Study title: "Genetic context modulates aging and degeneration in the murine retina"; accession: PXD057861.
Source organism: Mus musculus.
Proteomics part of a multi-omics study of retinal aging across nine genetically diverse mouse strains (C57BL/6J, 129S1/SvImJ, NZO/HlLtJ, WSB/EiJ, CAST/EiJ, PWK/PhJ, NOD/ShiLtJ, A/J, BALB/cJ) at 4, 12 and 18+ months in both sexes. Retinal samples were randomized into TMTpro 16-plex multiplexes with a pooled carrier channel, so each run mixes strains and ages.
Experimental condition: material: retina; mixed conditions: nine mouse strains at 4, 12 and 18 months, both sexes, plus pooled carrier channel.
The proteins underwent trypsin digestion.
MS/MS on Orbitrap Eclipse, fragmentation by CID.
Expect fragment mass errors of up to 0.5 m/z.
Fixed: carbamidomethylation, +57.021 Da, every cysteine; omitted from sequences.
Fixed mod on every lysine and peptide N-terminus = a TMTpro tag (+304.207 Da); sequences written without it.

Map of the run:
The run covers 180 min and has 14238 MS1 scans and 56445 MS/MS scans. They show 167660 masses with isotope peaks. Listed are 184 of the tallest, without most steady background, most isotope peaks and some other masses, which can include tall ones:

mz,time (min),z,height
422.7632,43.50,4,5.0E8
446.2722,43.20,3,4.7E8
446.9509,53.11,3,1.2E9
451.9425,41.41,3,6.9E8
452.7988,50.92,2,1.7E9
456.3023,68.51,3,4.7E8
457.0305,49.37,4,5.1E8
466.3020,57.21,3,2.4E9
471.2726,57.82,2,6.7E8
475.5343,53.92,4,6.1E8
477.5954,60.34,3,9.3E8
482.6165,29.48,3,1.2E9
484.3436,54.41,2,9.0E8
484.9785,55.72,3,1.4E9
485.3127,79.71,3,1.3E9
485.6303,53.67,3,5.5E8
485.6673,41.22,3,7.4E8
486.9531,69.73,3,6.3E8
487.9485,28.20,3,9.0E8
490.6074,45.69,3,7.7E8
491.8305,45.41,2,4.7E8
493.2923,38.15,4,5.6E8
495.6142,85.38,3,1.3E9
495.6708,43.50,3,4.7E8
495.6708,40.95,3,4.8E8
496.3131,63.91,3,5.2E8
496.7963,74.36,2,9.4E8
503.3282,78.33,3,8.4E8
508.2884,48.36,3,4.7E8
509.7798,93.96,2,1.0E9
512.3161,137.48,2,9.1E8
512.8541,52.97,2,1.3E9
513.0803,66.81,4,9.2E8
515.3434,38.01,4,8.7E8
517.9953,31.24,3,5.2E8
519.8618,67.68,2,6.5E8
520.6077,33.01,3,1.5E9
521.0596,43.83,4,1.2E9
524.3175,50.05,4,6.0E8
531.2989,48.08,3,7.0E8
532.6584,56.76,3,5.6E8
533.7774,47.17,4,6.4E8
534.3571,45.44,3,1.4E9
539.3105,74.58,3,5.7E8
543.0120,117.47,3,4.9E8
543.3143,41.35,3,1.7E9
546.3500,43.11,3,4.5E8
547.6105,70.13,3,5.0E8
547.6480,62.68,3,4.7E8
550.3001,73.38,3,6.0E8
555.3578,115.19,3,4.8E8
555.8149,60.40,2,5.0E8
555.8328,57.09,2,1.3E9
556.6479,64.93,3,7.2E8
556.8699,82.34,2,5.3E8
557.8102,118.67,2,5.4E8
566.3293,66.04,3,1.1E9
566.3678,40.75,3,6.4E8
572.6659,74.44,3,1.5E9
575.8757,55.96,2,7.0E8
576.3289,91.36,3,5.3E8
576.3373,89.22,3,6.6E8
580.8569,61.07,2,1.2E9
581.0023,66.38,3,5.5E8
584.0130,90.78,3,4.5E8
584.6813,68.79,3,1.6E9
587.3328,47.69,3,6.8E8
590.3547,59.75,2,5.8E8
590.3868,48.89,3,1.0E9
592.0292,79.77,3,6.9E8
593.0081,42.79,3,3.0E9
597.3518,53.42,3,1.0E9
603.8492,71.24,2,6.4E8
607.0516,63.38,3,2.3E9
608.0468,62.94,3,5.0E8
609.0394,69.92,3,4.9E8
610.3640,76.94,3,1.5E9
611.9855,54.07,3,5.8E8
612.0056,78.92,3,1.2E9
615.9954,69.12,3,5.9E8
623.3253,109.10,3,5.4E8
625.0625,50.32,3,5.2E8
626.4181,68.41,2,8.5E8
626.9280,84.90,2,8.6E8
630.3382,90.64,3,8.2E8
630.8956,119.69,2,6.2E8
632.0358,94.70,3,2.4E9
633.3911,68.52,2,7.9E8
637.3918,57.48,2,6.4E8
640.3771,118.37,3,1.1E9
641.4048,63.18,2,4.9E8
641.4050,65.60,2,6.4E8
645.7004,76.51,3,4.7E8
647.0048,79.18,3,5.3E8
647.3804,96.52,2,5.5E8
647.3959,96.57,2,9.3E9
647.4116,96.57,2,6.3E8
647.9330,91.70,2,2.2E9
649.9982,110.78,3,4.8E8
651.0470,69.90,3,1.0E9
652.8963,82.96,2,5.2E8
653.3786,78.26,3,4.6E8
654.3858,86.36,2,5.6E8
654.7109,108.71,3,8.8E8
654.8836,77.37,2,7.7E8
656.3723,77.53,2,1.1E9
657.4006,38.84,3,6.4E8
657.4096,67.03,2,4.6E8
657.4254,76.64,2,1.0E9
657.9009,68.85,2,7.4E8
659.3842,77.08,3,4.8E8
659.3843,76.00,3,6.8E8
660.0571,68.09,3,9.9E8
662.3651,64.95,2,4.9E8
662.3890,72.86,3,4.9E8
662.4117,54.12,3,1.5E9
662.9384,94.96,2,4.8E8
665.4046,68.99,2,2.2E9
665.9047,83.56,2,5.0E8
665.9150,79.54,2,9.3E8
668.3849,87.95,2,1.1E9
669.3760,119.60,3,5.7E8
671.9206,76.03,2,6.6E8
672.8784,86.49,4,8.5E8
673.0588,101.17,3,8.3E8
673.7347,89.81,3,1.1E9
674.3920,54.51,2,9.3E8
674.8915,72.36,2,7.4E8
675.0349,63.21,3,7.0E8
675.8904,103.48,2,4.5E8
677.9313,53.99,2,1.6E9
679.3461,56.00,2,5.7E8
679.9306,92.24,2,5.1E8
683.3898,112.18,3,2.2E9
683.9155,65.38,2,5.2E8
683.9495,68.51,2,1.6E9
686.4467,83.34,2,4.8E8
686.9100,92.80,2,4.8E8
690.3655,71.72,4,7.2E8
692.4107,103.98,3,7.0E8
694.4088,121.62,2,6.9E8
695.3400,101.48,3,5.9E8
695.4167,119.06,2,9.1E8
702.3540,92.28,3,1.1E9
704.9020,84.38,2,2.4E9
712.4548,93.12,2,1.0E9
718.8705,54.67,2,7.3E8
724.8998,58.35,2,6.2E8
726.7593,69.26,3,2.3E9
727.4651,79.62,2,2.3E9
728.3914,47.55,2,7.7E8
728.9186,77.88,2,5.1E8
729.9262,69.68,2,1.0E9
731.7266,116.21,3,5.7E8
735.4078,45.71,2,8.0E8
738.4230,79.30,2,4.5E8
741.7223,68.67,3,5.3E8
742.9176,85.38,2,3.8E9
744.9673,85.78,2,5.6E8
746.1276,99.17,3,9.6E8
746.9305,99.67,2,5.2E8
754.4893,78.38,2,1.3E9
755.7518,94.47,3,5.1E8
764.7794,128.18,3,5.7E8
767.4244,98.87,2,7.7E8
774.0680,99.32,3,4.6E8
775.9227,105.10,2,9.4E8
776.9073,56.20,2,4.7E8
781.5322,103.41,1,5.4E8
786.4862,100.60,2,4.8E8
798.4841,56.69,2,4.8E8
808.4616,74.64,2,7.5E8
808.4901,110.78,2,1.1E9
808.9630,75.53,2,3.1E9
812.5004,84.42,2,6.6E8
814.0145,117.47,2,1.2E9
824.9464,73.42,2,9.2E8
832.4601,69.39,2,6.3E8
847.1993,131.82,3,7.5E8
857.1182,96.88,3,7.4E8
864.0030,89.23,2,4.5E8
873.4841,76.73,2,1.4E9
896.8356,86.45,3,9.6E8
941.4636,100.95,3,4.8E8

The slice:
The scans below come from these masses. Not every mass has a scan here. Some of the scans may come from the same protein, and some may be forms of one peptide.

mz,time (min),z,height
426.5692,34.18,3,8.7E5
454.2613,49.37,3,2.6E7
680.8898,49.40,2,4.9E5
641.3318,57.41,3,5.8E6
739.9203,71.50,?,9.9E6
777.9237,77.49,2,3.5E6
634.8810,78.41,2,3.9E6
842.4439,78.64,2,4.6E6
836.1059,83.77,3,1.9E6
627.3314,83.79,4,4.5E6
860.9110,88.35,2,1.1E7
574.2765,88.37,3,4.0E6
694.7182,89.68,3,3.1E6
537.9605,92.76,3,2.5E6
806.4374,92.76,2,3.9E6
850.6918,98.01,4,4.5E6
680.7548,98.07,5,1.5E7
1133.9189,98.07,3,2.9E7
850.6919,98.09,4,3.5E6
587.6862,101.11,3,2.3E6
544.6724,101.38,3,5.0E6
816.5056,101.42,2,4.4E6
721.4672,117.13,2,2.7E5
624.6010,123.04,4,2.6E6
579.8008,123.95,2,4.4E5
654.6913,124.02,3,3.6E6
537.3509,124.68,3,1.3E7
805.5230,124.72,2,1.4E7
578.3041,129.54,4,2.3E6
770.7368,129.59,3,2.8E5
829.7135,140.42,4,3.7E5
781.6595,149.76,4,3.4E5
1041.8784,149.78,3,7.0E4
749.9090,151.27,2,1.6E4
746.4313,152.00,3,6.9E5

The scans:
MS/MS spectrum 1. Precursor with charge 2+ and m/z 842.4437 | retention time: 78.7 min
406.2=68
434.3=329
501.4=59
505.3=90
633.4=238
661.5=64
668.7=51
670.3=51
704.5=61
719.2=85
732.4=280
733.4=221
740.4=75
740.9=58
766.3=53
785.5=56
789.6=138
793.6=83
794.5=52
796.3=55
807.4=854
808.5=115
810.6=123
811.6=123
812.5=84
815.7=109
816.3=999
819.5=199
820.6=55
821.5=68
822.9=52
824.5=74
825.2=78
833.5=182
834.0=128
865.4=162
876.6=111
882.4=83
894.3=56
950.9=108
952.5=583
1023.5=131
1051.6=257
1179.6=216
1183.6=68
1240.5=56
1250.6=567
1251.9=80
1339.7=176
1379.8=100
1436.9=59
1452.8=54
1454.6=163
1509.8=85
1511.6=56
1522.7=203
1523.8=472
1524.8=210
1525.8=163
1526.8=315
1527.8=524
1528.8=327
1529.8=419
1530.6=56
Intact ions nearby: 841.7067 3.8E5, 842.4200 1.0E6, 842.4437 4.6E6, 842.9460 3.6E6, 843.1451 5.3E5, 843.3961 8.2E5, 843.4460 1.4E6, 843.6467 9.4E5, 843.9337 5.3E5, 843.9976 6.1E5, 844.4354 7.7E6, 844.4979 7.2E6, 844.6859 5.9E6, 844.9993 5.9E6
Putative peptide: EAQVSGFCGVLGR [0.99]
From: Retinal guanylyl cyclase 1 (Gucy2e, P52785)
Fragment matches: 501.4 y5, 808.5 y7 +FC, 865.4 y8 +G, 952.5 y9 +S, 1051.6 y10 +V, 1179.6 y11 +Q, 1250.6 y12 +A, 434.3 b1 +E, 505.3 b2 +A, 633.4 b3 +Q, 732.4 b4 +V, 819.5 b5 +S, 876.6 b6 +G, 1023.5 b7 +F, 1183.6 b8 +C, 1240.5 b9 +G, 1339.7 b10 +V, 1452.8 b11 +L, 1509.8 b12 +G, 406.2 a1, 704.5 a4, 833.5 parent-18^2, 820.6 b5+i

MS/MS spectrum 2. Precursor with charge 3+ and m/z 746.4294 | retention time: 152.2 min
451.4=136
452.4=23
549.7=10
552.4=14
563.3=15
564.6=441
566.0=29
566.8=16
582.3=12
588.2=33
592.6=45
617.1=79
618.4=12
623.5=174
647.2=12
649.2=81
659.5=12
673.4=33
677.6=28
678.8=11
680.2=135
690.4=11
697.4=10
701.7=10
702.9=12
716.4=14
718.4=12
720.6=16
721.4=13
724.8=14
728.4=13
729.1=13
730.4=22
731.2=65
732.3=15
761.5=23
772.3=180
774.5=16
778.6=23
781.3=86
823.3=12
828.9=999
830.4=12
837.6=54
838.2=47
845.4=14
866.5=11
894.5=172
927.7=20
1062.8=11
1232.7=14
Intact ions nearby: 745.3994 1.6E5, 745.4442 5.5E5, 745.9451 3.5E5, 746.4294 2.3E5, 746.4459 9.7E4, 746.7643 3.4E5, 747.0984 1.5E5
Putative peptide: CLELAEYLYTIIK [0.90]
From: Glutamate decarboxylase 2 (Gad2, P48320)
Fragment matches: 451.4 y1 +K, 564.6 y2 +I, 677.6 y3 +I, 778.6 y4 +T, 592.6 b7^2, 649.2 b8^2 +L, 730.4 b9^2 +Y, 781.3 b10^2 +T, 837.6 b11^2 +I, 894.5 b12^2 +I, 761.5 y4-17, 828.9 b11-18^2, 452.4 y1+i, 678.8 y3+i

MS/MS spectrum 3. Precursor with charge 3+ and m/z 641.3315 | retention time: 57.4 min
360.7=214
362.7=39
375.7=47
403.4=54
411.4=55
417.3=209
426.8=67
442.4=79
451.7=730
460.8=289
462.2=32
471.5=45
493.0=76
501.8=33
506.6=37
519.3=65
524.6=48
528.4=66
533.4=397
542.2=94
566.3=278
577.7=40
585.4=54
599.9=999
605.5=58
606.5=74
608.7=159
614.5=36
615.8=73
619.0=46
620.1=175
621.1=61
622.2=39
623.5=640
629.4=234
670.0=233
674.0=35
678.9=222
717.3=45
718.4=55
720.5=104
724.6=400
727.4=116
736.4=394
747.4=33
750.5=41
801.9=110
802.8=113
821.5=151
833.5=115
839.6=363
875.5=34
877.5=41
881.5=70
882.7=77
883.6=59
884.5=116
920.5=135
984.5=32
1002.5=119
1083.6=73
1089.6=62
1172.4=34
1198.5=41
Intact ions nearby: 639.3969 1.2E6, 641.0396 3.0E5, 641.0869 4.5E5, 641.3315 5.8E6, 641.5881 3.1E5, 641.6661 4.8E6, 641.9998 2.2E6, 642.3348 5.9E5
Putative peptide: HYDLSYDTGDK [0.99]
From: Glutamate decarboxylase 2 (Gad2, P48320)
Fragment matches: 451.7 y1 +K, 566.3 y2 +D, 623.5 y3 +G, 724.6 y4 +T, 839.6 y5 +D, 1002.5 y6 +Y, 501.8 y6^2, 1089.6 y7 +S, 442.4 b1 +H, 720.5 b3 +YD, 360.7 b3^2, 833.5 b4 +L, 417.3 b4^2, 920.5 b5 +S, 460.8 b5^2, 1083.6 b6 +Y, 542.2 b6^2, 599.9 b7^2 +D, 678.9 b9^2 +TG, 736.4 b10^2 +D, 606.5 y3-17, 533.4 b6-18^2, 670.0 b9-18^2, 727.4 b10-18^2

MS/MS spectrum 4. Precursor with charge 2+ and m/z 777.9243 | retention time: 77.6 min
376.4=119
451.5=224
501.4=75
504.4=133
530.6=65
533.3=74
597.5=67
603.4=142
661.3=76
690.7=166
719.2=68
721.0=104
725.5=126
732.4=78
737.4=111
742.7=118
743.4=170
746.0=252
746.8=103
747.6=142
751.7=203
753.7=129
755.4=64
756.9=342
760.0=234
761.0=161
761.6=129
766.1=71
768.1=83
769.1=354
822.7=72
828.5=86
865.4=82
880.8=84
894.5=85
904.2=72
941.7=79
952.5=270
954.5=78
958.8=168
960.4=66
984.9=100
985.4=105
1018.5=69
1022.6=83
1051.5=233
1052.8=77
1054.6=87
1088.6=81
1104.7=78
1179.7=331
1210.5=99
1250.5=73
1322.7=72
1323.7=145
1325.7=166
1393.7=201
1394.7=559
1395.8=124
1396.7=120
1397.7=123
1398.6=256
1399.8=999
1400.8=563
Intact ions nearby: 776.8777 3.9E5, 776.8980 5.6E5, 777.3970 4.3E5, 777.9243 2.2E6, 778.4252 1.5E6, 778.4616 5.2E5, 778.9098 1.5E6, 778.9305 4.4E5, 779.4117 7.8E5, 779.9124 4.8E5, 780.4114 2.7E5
Relative to scan 1, the neutral mass is about 129.04 Da lighter. Shared peaks include that scan's y5, y8, y9, y10 and y11. Moved by the same mass: scan 1's b3 to 504.4 (b2 here), b4 to 603.4 (b3 here), b6 to 747.6 (b5 here), b7 to 894.5 (b6 here), b8 to 1054.6 (b7 here).
Putative peptide: AQVSGFCGVLGR [0.99]
From: Retinal guanylyl cyclase 1 (Gucy2e, P52785)
Fragment matches: 501.4 y5, 661.3 y6 +C, 865.4 y8 +GF, 952.5 y9 +S, 1051.5 y10 +V, 1179.7 y11 +Q, 504.4 b2 +AQ, 603.4 b3 +V, 747.6 b5 +SG, 894.5 b6 +F, 1054.6 b7 +C, 1210.5 b9 +GV, 1323.7 b10 +L, 769.1 parent-18^2

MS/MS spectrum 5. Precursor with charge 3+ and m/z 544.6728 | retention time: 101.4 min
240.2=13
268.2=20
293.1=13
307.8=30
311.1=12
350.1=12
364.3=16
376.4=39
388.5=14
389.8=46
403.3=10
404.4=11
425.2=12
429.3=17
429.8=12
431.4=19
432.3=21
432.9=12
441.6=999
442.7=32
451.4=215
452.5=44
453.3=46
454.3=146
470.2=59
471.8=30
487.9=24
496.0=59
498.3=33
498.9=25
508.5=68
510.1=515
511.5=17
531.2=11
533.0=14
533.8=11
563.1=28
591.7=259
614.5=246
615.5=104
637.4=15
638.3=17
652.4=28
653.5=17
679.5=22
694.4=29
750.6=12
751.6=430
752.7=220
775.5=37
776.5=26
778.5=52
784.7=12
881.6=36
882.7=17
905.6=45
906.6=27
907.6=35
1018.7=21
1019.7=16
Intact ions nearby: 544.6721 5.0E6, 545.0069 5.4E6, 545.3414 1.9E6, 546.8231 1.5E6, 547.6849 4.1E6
Putative peptide: VTFVPGLYK [0.99]
From: DNA topoisomerase 2-beta (Top2b, Q64511) (or a close relative)
Fragment matches: 451.4 y1 +K, 614.5 y2 +Y, 307.8 y2^2, 881.6 y5 +PGL, 441.6 y5^2, 652.4 b3 +VTF, 751.6 b4 +V, 905.6 b6 +PG, 453.3 b6^2, 1018.7 b7 +L, 510.1 b7^2, 591.7 b8^2 +Y, 452.5 y1+i, 615.5 y2+i, 752.7 b4+i, 882.7 y5+i, 906.6 b6+i, 1019.7 b7+i

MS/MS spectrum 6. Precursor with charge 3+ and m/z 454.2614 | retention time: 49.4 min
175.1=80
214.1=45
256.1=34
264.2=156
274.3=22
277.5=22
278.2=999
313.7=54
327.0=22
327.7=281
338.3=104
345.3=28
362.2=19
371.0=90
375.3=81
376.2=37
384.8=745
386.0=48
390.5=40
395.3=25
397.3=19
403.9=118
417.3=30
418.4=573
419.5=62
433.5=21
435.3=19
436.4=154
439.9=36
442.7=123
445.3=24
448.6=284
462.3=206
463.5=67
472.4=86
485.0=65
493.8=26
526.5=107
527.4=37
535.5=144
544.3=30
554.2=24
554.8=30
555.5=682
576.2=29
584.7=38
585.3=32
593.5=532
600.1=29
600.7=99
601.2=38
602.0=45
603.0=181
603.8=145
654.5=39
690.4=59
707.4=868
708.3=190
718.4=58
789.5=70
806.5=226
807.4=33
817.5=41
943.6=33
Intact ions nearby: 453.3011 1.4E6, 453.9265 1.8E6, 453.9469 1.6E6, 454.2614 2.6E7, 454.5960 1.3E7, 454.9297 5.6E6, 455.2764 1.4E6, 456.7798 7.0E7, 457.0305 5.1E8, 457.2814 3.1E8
Putative peptide: IHVNMSTVR [0.99]
From: Retinal guanylyl cyclase 1 (Gucy2e, P52785)
Fragment matches: 175.1 y1 +R, 274.3 y2 +V, 375.3 y3 +T, 462.3 y4 +S, 593.5 y5 +M, 707.4 y6 +N, 806.5 y7 +V, 403.9 y7^2, 943.6 y8 +H, 472.4 y8^2, 418.4 b1 +I, 555.5 b2 +H, 278.2 b2^2, 654.5 b3 +V, 327.7 b3^2, 384.8 b4^2 +N, 493.8 b6^2 +MS, 445.3 y4-17, 690.4 y6-17, 535.5 b7-18^2, 448.6 parent-18^3, 419.5 b1+i, 463.5 y4+i, 708.3 y6+i, 807.4 y7+i

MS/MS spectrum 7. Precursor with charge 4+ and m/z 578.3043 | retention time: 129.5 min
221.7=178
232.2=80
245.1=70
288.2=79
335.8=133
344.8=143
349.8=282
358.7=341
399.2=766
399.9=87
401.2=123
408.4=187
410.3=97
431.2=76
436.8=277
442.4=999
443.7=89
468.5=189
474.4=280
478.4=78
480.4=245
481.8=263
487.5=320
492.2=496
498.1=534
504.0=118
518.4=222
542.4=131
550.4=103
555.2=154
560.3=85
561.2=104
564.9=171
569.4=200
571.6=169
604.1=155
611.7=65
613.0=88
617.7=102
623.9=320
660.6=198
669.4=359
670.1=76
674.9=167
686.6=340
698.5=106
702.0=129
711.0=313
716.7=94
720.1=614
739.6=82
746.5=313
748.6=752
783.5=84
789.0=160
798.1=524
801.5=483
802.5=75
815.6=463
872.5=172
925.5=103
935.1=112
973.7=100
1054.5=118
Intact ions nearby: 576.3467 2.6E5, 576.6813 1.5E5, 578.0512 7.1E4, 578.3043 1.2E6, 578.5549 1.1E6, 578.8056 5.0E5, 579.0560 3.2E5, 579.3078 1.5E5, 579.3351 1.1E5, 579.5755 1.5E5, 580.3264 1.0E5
Putative peptide: VNPTVFFDITADDEPLGR [0.99]
From: Peptidyl-prolyl cis-trans isomerase A (Ppia, P17742)
Fragment matches: 232.2 y2 +GR, 442.4 y4 +PL, 686.6 y6 +DE, 801.5 y7 +D, 872.5 y8 +A, 436.8 y8^2, 973.7 y9 +T, 487.5 y9^2, 674.9 y12^2 +FDI, 748.6 y13^2 +F, 798.1 y14^2 +V, 518.4 b2 +VN, 815.6 b5 +PTV, 669.4 b9^2, 720.1 b10^2 +T, 935.1 b14^2, 783.5 y7-18, 478.4 y9-18^2, 739.6 y13-18^2, 789.0 y14-18^2, 698.5 b4-18, 660.6 b9-18^2, 711.0 b10-18^2, 746.5 b11-18^2, 802.5 y7+i

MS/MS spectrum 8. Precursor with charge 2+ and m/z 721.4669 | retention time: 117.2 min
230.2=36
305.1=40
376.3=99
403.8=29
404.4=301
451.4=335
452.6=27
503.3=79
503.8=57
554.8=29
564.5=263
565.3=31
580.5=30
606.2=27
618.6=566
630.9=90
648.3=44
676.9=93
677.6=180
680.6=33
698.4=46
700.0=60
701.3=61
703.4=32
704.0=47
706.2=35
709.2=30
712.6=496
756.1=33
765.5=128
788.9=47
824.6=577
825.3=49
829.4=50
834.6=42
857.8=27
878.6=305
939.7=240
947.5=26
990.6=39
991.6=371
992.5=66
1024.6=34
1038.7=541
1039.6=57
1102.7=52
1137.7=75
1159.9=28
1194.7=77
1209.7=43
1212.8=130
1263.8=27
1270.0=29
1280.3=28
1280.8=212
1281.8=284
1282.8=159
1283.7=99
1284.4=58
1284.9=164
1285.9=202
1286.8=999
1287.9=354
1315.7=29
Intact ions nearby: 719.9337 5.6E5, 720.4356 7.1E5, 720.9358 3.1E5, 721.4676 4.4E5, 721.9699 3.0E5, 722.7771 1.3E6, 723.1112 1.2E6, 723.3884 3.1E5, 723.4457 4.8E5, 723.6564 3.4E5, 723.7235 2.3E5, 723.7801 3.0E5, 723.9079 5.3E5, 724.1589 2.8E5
Putative peptide: VVDFLLK [0.99]
From: Lysophosphatidylcholine acyltransferase 1 (Lpcat1, Q3TFD2)
Fragment matches: 451.4 y1 +K, 564.5 y2 +L, 677.6 y3 +L, 824.6 y4 +F, 939.7 y5 +D, 1038.7 y6 +V, 404.4 b1 +V, 618.6 b3 +VD, 765.5 b4 +F, 878.6 b5 +L, 991.6 b6 +L, 376.3 a1, 712.6 parent-18^2, 565.3 y2+i, 992.5 b6+i, 1039.6 y6+i

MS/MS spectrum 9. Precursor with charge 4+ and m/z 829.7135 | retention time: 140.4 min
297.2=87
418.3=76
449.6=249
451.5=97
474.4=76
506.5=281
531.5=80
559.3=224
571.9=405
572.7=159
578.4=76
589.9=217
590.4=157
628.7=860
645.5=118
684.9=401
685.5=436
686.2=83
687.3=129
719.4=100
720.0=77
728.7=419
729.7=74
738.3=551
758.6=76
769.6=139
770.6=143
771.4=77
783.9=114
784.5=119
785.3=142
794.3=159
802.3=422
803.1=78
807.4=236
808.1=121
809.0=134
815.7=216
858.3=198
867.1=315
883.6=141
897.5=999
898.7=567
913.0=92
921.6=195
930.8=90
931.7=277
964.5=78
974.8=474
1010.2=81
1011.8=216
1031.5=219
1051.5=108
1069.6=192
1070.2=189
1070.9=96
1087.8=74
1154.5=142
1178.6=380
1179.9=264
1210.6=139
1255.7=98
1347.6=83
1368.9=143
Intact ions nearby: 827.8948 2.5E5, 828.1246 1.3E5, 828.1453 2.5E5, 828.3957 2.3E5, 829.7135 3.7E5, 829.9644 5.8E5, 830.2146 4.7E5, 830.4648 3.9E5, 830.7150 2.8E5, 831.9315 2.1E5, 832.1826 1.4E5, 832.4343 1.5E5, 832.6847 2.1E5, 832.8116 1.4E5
Putative peptide: IINLGPVMLISEEQPAQPALPIQPEGTR [0.99]
From: Type 2 phosphatidylinositol 4,5-bisphosphate 4-phosphatase (Pip4p2, Q9CZX7)
Fragment matches: 559.3 y5, 687.3 y6 +Q, 897.5 y8 +PI, 449.6 y8^2, 1178.6 y11 +PAL, 589.9 y11^2, 738.3 y14^2 +PAQ, 802.3 y15^2 +Q, 974.8 y18^2 +SEE, 1031.5 y19^2 +I, 1087.8 y20^2 +L, 418.3 b1 +I, 531.5 b2 +I, 645.5 b3 +N, 758.6 b4 +L, 815.7 b5 +G, 1011.8 b7 +PV, 571.9 b8^2 +M, 1255.7 b9 +L, 1368.9 b10 +I, 728.7 b11^2 +S, 921.6 b14^2 +EEQ, 1069.6 b17^2 +PAQ, 1210.6 b20^2 +PAL, 898.7 y8+i

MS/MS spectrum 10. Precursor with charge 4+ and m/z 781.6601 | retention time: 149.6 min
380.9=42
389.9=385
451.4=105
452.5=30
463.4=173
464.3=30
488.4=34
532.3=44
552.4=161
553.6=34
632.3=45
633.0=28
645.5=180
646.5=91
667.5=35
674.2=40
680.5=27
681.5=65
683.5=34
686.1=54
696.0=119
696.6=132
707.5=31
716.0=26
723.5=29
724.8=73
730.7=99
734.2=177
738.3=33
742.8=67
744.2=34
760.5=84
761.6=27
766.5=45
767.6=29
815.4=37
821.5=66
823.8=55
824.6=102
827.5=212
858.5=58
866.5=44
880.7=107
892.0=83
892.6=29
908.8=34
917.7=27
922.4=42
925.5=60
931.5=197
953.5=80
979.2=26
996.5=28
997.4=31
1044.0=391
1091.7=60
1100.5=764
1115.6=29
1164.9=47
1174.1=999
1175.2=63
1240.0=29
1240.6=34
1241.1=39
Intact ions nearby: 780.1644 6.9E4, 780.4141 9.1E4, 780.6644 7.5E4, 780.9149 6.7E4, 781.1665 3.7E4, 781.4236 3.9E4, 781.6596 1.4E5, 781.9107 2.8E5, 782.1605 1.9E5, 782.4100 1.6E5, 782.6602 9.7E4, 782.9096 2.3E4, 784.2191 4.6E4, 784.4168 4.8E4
Putative peptide: NIIPFDQMTIDDLNEIFPETK and a sodium ion in place of a proton (+21.982 Da), position not fixed by the fragments [0.90]
From: ATP synthase peripheral stalk subunit d, mitochondrial (Atp5pd, Q9DCX2)
Fragment matches: 451.4 y1 +K, 552.4 y2 +T, 681.5 y3 +E, 389.9 y4^2 +P, 925.5 y5 +F, 463.4 y5^2, 766.5 y10^2, 880.7 y12^2 +ID, 931.5 y13^2 +T, 996.5 y14^2 +M, 532.3 b2 +NI, 645.5 b3 +I, 979.2 b14^2, 1044.0 b15^2 +E, 1100.5 b16^2 +I, 1174.1 b17^2 +F, 760.5 y4-18, 1115.6 b7-17, 730.7 b10-18^2, 452.5 y1+i, 646.5 b3+i, 761.6 y4-18+i

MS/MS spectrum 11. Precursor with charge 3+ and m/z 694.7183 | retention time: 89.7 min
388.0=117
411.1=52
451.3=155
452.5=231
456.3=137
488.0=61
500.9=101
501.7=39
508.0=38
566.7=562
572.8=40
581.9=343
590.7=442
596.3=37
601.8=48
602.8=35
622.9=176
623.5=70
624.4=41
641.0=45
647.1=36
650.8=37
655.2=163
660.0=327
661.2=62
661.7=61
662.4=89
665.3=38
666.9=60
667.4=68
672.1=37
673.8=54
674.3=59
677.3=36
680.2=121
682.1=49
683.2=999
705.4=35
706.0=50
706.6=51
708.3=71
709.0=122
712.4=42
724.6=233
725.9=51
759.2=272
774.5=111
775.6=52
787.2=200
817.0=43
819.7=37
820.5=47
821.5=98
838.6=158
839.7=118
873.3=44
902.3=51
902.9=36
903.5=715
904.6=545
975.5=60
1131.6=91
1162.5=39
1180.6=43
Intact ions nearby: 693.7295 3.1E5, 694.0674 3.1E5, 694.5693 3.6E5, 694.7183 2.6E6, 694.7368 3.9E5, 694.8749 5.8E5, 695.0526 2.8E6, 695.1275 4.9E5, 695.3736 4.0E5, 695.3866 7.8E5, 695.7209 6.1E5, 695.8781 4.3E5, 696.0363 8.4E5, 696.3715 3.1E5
Putative peptide: EQVLEPMLNGTDK [0.99]
From: DNA topoisomerase 2-beta (Top2b, Q64511)
Fragment matches: 451.3 y1 +K, 667.4 y3 +TD, 724.6 y4 +G, 838.6 y5 +N, 590.7 y8^2 +PML, 655.2 y9^2 +E, 774.5 b4, 388.0 b4^2, 903.5 b5 +E, 452.5 b5^2, 500.9 b6^2 +P, 1131.6 b7 +M, 566.7 b7^2, 622.9 b8^2 +L, 680.2 b9^2 +N, 759.2 b11^2 +GT, 820.5 y5-18, 821.5 y5-17, 775.6 b4+i

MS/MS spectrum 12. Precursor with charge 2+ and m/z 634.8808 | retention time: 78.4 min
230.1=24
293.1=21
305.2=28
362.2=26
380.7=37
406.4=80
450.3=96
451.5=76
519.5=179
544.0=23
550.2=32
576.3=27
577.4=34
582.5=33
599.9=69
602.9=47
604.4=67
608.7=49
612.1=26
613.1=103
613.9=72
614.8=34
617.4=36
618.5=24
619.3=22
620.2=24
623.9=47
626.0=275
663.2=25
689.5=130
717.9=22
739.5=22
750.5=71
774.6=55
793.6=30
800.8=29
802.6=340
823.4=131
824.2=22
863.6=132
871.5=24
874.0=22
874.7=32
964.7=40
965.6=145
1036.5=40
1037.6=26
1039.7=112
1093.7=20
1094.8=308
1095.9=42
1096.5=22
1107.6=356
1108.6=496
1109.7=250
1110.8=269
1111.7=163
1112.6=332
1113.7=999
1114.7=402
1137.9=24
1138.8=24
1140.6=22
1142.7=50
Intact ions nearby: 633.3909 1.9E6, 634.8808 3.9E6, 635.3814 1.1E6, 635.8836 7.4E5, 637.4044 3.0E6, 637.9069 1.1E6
Putative peptide: TLIGIYER [0.99]
From: IQ motif and SEC7 domain-containing protein 1 (Iqsec1, Q8R0S2)
Fragment matches: 750.5 y6, 863.6 y7 +L, 406.4 b1 +T, 519.5 b2 +L, 689.5 b4 +IG, 802.6 b5 +I, 965.6 b6 +Y, 1094.8 b7 +E, 450.3 y3-17, 604.4 a3, 774.6 a5, 626.0 parent-18^2, 1095.9 b7+i

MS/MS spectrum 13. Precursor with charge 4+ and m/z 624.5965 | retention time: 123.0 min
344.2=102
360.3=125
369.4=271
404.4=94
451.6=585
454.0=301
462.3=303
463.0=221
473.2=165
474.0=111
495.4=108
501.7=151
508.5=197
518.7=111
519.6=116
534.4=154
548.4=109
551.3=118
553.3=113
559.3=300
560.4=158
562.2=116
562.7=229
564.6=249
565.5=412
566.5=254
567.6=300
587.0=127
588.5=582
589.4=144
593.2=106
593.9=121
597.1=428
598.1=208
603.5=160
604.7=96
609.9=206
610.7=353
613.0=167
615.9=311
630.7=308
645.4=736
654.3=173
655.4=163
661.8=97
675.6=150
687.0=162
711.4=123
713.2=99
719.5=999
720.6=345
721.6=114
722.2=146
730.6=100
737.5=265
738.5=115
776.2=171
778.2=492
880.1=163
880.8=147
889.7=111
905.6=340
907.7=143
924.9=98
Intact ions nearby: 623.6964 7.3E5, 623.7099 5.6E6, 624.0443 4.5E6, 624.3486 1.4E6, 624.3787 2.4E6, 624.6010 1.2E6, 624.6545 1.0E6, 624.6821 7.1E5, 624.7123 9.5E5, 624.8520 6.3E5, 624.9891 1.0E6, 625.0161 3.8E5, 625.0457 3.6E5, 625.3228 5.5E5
Putative peptide: VSIDPESNIISIWNN[Deamidated]GK [0.85]; VSIDPESNIISIWN[Deamidated]NGK [0.15]
Same sequence; the site is what is uncertain.
From: DNA topoisomerase 2-beta (Top2b, Q64511)
Fragment matches (first sequence): 451.6 y1 +K, 508.5 y2 +G, 737.5 y4 +NN[Deamidated], 675.6 y9^2, 776.2 y11^2 +SN, 404.4 b1 +V, 719.5 b4 +SID, 630.7 b9^2, 687.0 b10^2 +I, 730.6 b11^2 +S, 905.6 y5-18, 778.2 b12-18^2, 880.1 b13^2 or y13-18^2, 720.6 b4+i, 738.5 y4+i

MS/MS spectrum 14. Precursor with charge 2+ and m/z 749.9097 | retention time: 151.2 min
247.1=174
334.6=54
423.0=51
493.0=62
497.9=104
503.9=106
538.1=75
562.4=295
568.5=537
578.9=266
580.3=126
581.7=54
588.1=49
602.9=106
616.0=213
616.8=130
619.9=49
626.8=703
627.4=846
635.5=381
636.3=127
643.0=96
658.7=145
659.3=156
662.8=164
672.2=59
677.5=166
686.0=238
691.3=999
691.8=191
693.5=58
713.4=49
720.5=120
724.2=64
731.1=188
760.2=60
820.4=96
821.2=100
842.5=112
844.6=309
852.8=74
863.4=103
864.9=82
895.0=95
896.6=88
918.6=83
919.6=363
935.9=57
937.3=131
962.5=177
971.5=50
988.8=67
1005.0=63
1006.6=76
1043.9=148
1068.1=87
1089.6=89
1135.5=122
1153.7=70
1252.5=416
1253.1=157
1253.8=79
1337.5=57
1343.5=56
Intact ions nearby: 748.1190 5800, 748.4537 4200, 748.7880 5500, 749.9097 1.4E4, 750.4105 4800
Putative peptide: TIDWVSFVEV [0.99]
From: ATP synthase peripheral stalk subunit d, mitochondrial (Atp5pd, Q9DCX2)
Fragment matches: 247.1 y2 +EV, 493.0 y4 +FV, 580.3 y5 +S, 820.4 b4, 919.6 b5 +V, 1006.6 b6 +S, 1153.7 b7 +F, 1252.5 b8 +V, 962.5 y8-18, 1135.5 b7-18

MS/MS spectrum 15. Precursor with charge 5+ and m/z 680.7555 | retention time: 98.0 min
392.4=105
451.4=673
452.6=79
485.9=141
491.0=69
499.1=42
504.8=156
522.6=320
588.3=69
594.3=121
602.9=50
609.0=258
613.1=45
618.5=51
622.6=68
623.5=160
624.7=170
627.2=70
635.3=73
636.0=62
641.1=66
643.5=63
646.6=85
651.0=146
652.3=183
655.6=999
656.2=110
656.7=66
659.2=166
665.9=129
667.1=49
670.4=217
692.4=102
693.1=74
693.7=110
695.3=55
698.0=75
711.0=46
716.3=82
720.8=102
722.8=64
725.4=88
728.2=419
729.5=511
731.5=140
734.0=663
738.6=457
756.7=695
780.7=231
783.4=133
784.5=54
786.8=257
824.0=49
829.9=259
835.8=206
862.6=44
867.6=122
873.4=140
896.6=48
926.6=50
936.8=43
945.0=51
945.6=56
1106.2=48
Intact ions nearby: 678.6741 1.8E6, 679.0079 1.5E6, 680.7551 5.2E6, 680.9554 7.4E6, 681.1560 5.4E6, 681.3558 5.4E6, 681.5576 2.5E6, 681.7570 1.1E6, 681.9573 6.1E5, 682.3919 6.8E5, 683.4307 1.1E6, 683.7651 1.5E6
Putative peptide: HTGPGILSMANAGPNTNGSQFFICTAK [0.90]
From: Peptidyl-prolyl cis-trans isomerase A (Ppia, P17742)
Fragment matches: 451.4 y1 +K, 522.6 y2 +A, 623.5 y3 +T, 783.4 y4 +C, 392.4 y4^2, 945.0 y14^2, 867.6 b6, 491.0 b7^2 +L, 692.4 b11^2, 728.2 b12^2 +A, 756.7 b13^2 +G, 452.6 y1+i, 784.5 y4+i

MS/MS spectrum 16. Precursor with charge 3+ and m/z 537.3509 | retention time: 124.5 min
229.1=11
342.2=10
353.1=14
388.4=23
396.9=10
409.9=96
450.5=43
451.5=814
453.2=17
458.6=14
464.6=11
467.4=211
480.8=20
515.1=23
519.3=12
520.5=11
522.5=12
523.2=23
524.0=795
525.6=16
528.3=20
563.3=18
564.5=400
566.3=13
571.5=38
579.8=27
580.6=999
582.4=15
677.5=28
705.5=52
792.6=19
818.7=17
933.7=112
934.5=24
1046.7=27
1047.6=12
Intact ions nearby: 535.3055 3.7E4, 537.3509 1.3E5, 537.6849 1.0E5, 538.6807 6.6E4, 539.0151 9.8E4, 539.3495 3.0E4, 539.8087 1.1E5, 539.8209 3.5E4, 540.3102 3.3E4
Putative peptide: SSLLLDLIK [0.99]
From: Retinal guanylyl cyclase 1 (Gucy2e, P52785) (or a close relative)
Fragment matches: 451.5 y1 +K, 564.5 y2 +I, 677.5 y3 +L, 792.6 y4 +D, 705.5 b4, 818.7 b5 +L, 409.9 b5^2, 933.7 b6 +D, 467.4 b6^2, 1046.7 b7 +L, 524.0 b7^2, 580.6 b8^2 +I, 515.1 b7-18^2, 571.5 b8-18^2, 934.5 b6+i, 1047.6 b7+i

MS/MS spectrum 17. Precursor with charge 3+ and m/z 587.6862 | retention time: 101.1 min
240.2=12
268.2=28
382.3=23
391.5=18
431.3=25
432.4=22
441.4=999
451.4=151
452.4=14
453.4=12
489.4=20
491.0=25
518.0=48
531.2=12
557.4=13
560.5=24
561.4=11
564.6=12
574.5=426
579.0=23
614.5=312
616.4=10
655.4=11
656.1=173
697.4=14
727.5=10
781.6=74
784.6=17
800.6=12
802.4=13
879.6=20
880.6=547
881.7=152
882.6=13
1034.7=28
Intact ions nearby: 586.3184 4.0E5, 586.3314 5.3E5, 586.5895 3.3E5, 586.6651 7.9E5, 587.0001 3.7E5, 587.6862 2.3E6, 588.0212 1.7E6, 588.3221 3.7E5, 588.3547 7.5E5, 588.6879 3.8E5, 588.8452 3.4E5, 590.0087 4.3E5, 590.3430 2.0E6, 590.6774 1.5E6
Relative to scan 5, this peptide measures about 129.04 Da heavier. The peaks in common include that scan's y1 and y2. Moved by the same mass, divided by the ion's charge: scan 5's b3 to 781.6 (b4 here), b4 to 880.6 (b5 here), b6 to 1034.7 (b7 here), b6^2 to 518.0 (b7^2 here), b7^2 to 574.5 (b8^2 here).
Putative peptide: EVTFVPGLYK [0.99]
From: DNA topoisomerase 2-beta (Top2b, Q64511) (or a close relative)
Fragment matches: 451.4 y1 +K, 614.5 y2 +Y, 491.0 y6^2, 781.6 b4, 880.6 b5 +V, 489.4 b6^2 +P, 1034.7 b7 +G, 518.0 b7^2, 574.5 b8^2 +L, 656.1 b9^2 +Y, 452.4 y1+i

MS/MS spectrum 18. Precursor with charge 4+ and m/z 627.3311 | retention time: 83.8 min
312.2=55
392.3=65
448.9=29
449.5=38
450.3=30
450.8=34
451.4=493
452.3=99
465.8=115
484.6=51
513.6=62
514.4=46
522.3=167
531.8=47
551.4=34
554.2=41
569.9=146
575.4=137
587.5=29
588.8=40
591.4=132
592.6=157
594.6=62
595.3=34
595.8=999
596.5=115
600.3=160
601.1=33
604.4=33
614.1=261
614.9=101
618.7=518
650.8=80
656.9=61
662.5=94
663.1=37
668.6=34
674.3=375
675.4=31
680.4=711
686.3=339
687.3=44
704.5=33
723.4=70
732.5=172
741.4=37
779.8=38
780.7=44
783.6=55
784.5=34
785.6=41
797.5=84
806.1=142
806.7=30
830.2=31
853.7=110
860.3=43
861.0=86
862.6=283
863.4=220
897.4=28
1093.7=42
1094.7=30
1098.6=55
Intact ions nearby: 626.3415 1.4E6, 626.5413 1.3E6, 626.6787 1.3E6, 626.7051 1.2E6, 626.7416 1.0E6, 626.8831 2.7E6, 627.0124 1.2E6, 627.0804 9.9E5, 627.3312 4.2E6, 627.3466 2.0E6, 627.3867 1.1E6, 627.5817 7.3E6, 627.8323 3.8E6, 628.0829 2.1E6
Relative to scan 15, the neutral mass is about 893.45 Da lighter. Shared peaks include that scan's y1, y2 and y4.
Putative peptide: ANAGPNTNGSQFFICTAK [0.90]
From: Peptidyl-prolyl cis-trans isomerase A (Ppia, P17742)
Fragment matches: 451.4 y1 +K, 522.3 y2 +A, 783.6 y4 +CT, 595.8 y7^2 +FFI, 465.8 b7^2, 551.4 b9^2 +NG, 806.1 b13^2, 862.6 b14^2 +I, 600.3 b4-18, 853.7 b14-18^2, 452.3 y1+i, 784.5 y4+i

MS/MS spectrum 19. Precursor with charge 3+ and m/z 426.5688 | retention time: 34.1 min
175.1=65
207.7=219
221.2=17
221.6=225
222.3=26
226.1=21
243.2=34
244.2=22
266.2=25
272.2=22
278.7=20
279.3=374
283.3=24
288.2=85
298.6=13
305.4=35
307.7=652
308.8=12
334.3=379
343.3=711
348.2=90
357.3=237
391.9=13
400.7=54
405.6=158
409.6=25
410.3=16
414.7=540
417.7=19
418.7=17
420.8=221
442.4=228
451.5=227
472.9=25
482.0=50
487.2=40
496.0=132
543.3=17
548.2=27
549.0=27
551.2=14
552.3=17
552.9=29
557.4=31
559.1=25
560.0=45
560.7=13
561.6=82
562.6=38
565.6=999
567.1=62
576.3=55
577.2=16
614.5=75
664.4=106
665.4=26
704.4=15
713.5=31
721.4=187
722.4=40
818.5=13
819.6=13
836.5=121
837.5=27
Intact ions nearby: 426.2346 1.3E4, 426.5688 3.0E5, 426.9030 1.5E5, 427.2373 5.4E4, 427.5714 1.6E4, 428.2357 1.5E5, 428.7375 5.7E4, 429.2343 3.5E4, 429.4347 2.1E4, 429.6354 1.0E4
Putative peptide: HDGVNYIR [0.99]
From: Junctional adhesion molecule C (Jam3, Q9D8B7)
Fragment matches: 175.1 y1 +R, 288.2 y2 +I, 451.5 y3 +Y, 565.6 y4 +N, 283.3 y4^2, 664.4 y5 +V, 721.4 y6 +G, 836.5 y7 +D, 442.4 b1 +H, 221.6 b1^2, 557.4 b2 +D, 279.3 b2^2, 614.5 b3 +G, 307.7 b3^2, 713.5 b4 +V, 357.3 b4^2, 414.7 b5^2 +N, 496.0 b6^2 +Y, 348.2 b4-18^2, 405.6 b5-18^2 or b5-17^2, 420.8 parent-18^3, 665.4 y5+i, 722.4 y6+i, 837.5 y7+i

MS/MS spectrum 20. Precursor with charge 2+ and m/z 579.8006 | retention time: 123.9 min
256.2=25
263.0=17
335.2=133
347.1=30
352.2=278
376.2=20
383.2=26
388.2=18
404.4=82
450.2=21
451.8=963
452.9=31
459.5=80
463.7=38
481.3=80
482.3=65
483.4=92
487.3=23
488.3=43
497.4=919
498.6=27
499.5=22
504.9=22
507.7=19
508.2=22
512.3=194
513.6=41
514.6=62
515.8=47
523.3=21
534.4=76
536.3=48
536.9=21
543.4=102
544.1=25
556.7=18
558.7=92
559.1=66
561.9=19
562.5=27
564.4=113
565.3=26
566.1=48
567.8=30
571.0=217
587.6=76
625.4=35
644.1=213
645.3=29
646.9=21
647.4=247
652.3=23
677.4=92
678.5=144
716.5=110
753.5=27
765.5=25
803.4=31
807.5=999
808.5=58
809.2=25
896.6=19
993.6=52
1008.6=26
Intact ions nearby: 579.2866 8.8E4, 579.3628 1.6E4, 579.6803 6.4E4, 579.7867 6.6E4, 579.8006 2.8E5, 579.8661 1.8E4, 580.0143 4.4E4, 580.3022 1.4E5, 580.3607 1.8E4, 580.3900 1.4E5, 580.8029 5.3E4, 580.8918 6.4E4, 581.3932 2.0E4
Putative peptide: TGALCWF [0.99]
From: 6-phosphogluconolactonase (Pgls, Q9CQ60)
Fragment matches: 352.2 y2 +WF, 512.3 y3 +C, 625.4 y4 +L, 753.5 y6 +GA, 534.4 b3 +TGA, 647.4 b4 +L, 807.5 b5 +C, 993.6 b6 +W, 335.2 y2-17, 571.0 parent-18^2, 808.5 b5+i

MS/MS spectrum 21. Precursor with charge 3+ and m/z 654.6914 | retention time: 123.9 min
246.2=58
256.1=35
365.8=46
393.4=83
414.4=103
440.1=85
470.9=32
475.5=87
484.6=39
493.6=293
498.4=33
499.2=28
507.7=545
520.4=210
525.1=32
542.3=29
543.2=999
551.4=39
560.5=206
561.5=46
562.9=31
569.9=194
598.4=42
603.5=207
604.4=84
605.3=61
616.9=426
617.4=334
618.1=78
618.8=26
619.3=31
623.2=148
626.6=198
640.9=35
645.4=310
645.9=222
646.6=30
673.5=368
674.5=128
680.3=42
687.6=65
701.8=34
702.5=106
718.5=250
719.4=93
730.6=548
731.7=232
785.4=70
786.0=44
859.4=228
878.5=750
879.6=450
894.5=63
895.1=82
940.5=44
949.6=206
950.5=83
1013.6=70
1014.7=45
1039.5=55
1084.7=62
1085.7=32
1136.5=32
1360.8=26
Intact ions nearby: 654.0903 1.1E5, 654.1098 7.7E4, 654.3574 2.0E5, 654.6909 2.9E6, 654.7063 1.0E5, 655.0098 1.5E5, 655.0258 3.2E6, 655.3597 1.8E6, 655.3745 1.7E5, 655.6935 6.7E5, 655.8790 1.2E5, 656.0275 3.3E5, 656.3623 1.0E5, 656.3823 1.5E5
Putative peptide: VGVLGPWACDPIFAR [0.99]
From: Retinal guanylyl cyclase 1 (Gucy2e, P52785)
Fragment matches: 246.2 y2 +AR, 393.4 y3 +F, 603.5 y5 +PI, 718.5 y6 +D, 878.5 y7 +C, 440.1 y7^2, 949.6 y8 +A, 475.5 y8^2, 616.9 y10^2 +PW, 645.4 y11^2 +G, 560.5 b3 +VGV, 673.5 b4 +L, 730.6 b5 +G, 414.4 b6^2 +P, 1013.6 b7 +W, 507.7 b7^2, 1084.7 b8 +A, 543.2 b8^2, 623.2 b9^2 +C, 785.4 b12^2 +DPI, 859.4 b13^2 +F, 894.5 b14^2 +A, 498.4 b7-18^2, 561.5 b3+i, 604.4 y5+i, 674.5 b4+i, 719.4 y6+i, 731.7 b5+i, 879.6 y7+i, 950.5 y8+i, 1014.7 b7+i, 1085.7 b8+i

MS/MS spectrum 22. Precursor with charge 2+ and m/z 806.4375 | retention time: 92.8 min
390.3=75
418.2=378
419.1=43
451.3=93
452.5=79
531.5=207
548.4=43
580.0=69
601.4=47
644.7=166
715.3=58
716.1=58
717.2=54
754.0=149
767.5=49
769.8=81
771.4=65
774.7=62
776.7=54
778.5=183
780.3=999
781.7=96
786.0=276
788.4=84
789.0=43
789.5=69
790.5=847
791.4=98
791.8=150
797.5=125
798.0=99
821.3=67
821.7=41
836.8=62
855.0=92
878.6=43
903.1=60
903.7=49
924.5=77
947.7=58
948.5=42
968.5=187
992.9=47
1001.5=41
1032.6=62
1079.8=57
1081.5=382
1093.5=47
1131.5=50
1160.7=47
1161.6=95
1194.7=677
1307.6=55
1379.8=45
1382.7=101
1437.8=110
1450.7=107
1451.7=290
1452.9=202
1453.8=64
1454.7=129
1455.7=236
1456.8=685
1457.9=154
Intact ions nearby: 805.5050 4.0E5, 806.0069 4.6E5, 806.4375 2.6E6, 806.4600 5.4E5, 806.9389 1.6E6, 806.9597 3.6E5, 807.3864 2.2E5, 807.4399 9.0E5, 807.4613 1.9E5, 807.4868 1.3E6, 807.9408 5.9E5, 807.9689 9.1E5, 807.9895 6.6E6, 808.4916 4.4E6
Putative peptide: LILFSNSDNER [0.99]
From: DNA topoisomerase 2-beta (Top2b, Q64511) (or a close relative)
Fragment matches: 418.2 y3 +NER, 821.3 y7, 968.5 y8 +F, 1081.5 y9 +L, 1194.7 y10 +I, 531.5 b2 +LI, 644.7 b3 +L, 791.8 b4 +F, 878.6 b5 +S, 1079.8 b7 +NS, 1437.8 b10 +DNE, 390.3 a1, 797.5 parent-18^2, 419.1 y3+i

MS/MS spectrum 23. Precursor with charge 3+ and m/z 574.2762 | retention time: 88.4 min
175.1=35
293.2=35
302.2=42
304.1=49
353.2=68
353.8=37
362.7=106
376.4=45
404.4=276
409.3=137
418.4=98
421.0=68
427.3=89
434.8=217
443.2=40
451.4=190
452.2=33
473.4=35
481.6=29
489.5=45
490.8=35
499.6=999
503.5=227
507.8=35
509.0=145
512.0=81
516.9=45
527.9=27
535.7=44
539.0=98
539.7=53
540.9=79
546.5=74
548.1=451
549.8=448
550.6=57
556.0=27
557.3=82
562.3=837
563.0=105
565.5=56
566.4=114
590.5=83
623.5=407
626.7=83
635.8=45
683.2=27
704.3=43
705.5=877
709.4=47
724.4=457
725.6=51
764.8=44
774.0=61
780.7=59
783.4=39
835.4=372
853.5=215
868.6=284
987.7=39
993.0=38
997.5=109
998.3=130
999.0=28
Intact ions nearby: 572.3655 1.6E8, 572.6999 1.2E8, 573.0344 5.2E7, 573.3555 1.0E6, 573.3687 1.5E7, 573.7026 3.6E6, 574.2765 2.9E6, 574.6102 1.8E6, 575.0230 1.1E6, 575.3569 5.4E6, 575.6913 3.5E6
Putative peptide: VWDYETGDFER [0.99]
From: Platelet-activating factor acetylhydrolase IB subunit beta (Pafah1b1, P63005)
Fragment matches: 451.4 y3 +FER, 566.4 y4 +D, 623.5 y5 +G, 724.4 y6 +T, 362.7 y6^2, 853.5 y7 +E, 427.3 y7^2, 509.0 y8^2 +Y, 404.4 b1 +V, 590.5 b2 +W, 705.5 b3 +D, 868.6 b4 +Y, 434.8 b4^2, 997.5 b5 +E, 499.6 b5^2, 549.8 b6^2 +T, 709.4 b9^2 +GDF, 774.0 b10^2 +E, 418.4 y7-18^2, 557.3 y9-18^2, 540.9 b6-18^2, 376.4 a1

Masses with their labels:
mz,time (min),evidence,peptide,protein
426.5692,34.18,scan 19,HDGVNYIR,Jam3
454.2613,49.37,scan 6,IHVNMSTVR,Gucy2e
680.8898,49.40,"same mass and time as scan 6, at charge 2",IHVNMSTVR,Gucy2e
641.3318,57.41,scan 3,HYDLSYDTGDK,Gad2
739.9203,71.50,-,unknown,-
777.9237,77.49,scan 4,AQVSGFCGVLGR,Gucy2e
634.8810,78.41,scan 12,TLIGIYER,Iqsec1
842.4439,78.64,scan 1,EAQVSGFCGVLGR,Gucy2e
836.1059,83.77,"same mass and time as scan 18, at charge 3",ANAGPNTNGSQFFICTAK,Ppia
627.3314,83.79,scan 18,ANAGPNTNGSQFFICTAK,Ppia
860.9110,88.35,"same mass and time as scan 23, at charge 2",VWDYETGDFER,Pafah1b1
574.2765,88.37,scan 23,VWDYETGDFER,Pafah1b1
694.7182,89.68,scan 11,EQVLEPMLNGTDK,Top2b
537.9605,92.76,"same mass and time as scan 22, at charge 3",LILFSNSDNER,Top2b (or a close relative)
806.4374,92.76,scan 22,LILFSNSDNER,Top2b (or a close relative)
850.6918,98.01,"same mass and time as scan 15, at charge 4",HTGPGILSMANAGPNTNGSQFFICTAK,Ppia
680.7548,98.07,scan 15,HTGPGILSMANAGPNTNGSQFFICTAK,Ppia
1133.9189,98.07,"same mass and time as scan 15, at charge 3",HTGPGILSMANAGPNTNGSQFFICTAK,Ppia
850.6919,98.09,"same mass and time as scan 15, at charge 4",HTGPGILSMANAGPNTNGSQFFICTAK,Ppia
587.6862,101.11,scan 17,EVTFVPGLYK,Top2b (or a close relative)
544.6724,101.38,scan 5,VTFVPGLYK,Top2b (or a close relative)
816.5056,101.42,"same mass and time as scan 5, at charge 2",VTFVPGLYK,Top2b (or a close relative)
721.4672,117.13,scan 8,VVDFLLK,Lpcat1
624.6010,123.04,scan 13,VSIDPESNIISIWNN[Deamidated]GK (site uncertain),Top2b
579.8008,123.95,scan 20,TGALCWF,Pgls
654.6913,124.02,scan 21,VGVLGPWACDPIFAR,Gucy2e
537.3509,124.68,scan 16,SSLLLDLIK,Gucy2e (or a close relative)
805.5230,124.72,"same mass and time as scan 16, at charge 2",SSLLLDLIK,Gucy2e (or a close relative)
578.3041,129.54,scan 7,VNPTVFFDITADDEPLGR,Ppia
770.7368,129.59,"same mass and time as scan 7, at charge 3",VNPTVFFDITADDEPLGR,Ppia
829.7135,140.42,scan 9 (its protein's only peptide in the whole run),IINLGPVMLISEEQPAQPALPIQPEGTR,Pip4p2 (rests on one peptide)
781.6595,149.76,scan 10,"NIIPFDQMTIDDLNEIFPETK and a sodium ion in place of a proton (+21.982 Da), position not fixed by the fragments",Atp5pd
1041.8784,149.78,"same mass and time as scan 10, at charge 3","NIIPFDQMTIDDLNEIFPETK plus a sodium ion in place of a proton (+21.982 Da), site not determined",Atp5pd
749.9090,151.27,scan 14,TIDWVSFVEV,Atp5pd
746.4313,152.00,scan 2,CLELAEYLYTIIK,Gad2

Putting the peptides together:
- Scans 1, 4, 6, 16 and 21: 5 peptides of Retinal guanylyl cyclase 1 (Gucy2e, P52785). These scans cover residues 59-73, 387-399, 647-655 and 1021-1029 of its 1108 residues. 1 of the peptides could also come from a close relative.
- Scans 2 and 3: 2 peptides of Glutamate decarboxylase 2 (Gad2, P48320). These scans cover residues 432-442 and 474-486 of its 585 residues.
- Scans 5, 11, 13, 17 and 22: 5 peptides of DNA topoisomerase 2-beta (Top2b, Q64511). These scans cover residues 83-92, 116-132, 712-722 and 946-958 of its 1612 residues. 3 of the peptides could also come from a close relative.
- Scans 7, 15 and 18: 3 peptides of Peptidyl-prolyl cis-trans isomerase A (Ppia, P17742). These scans cover residues 2-19 and 92-118 of its 164 residues.
- Scans 10 and 14: 2 peptides of ATP synthase peripheral stalk subunit d, mitochondrial (Atp5pd, Q9DCX2). These scans cover residues 10-19 and 124-144 of its 161 residues.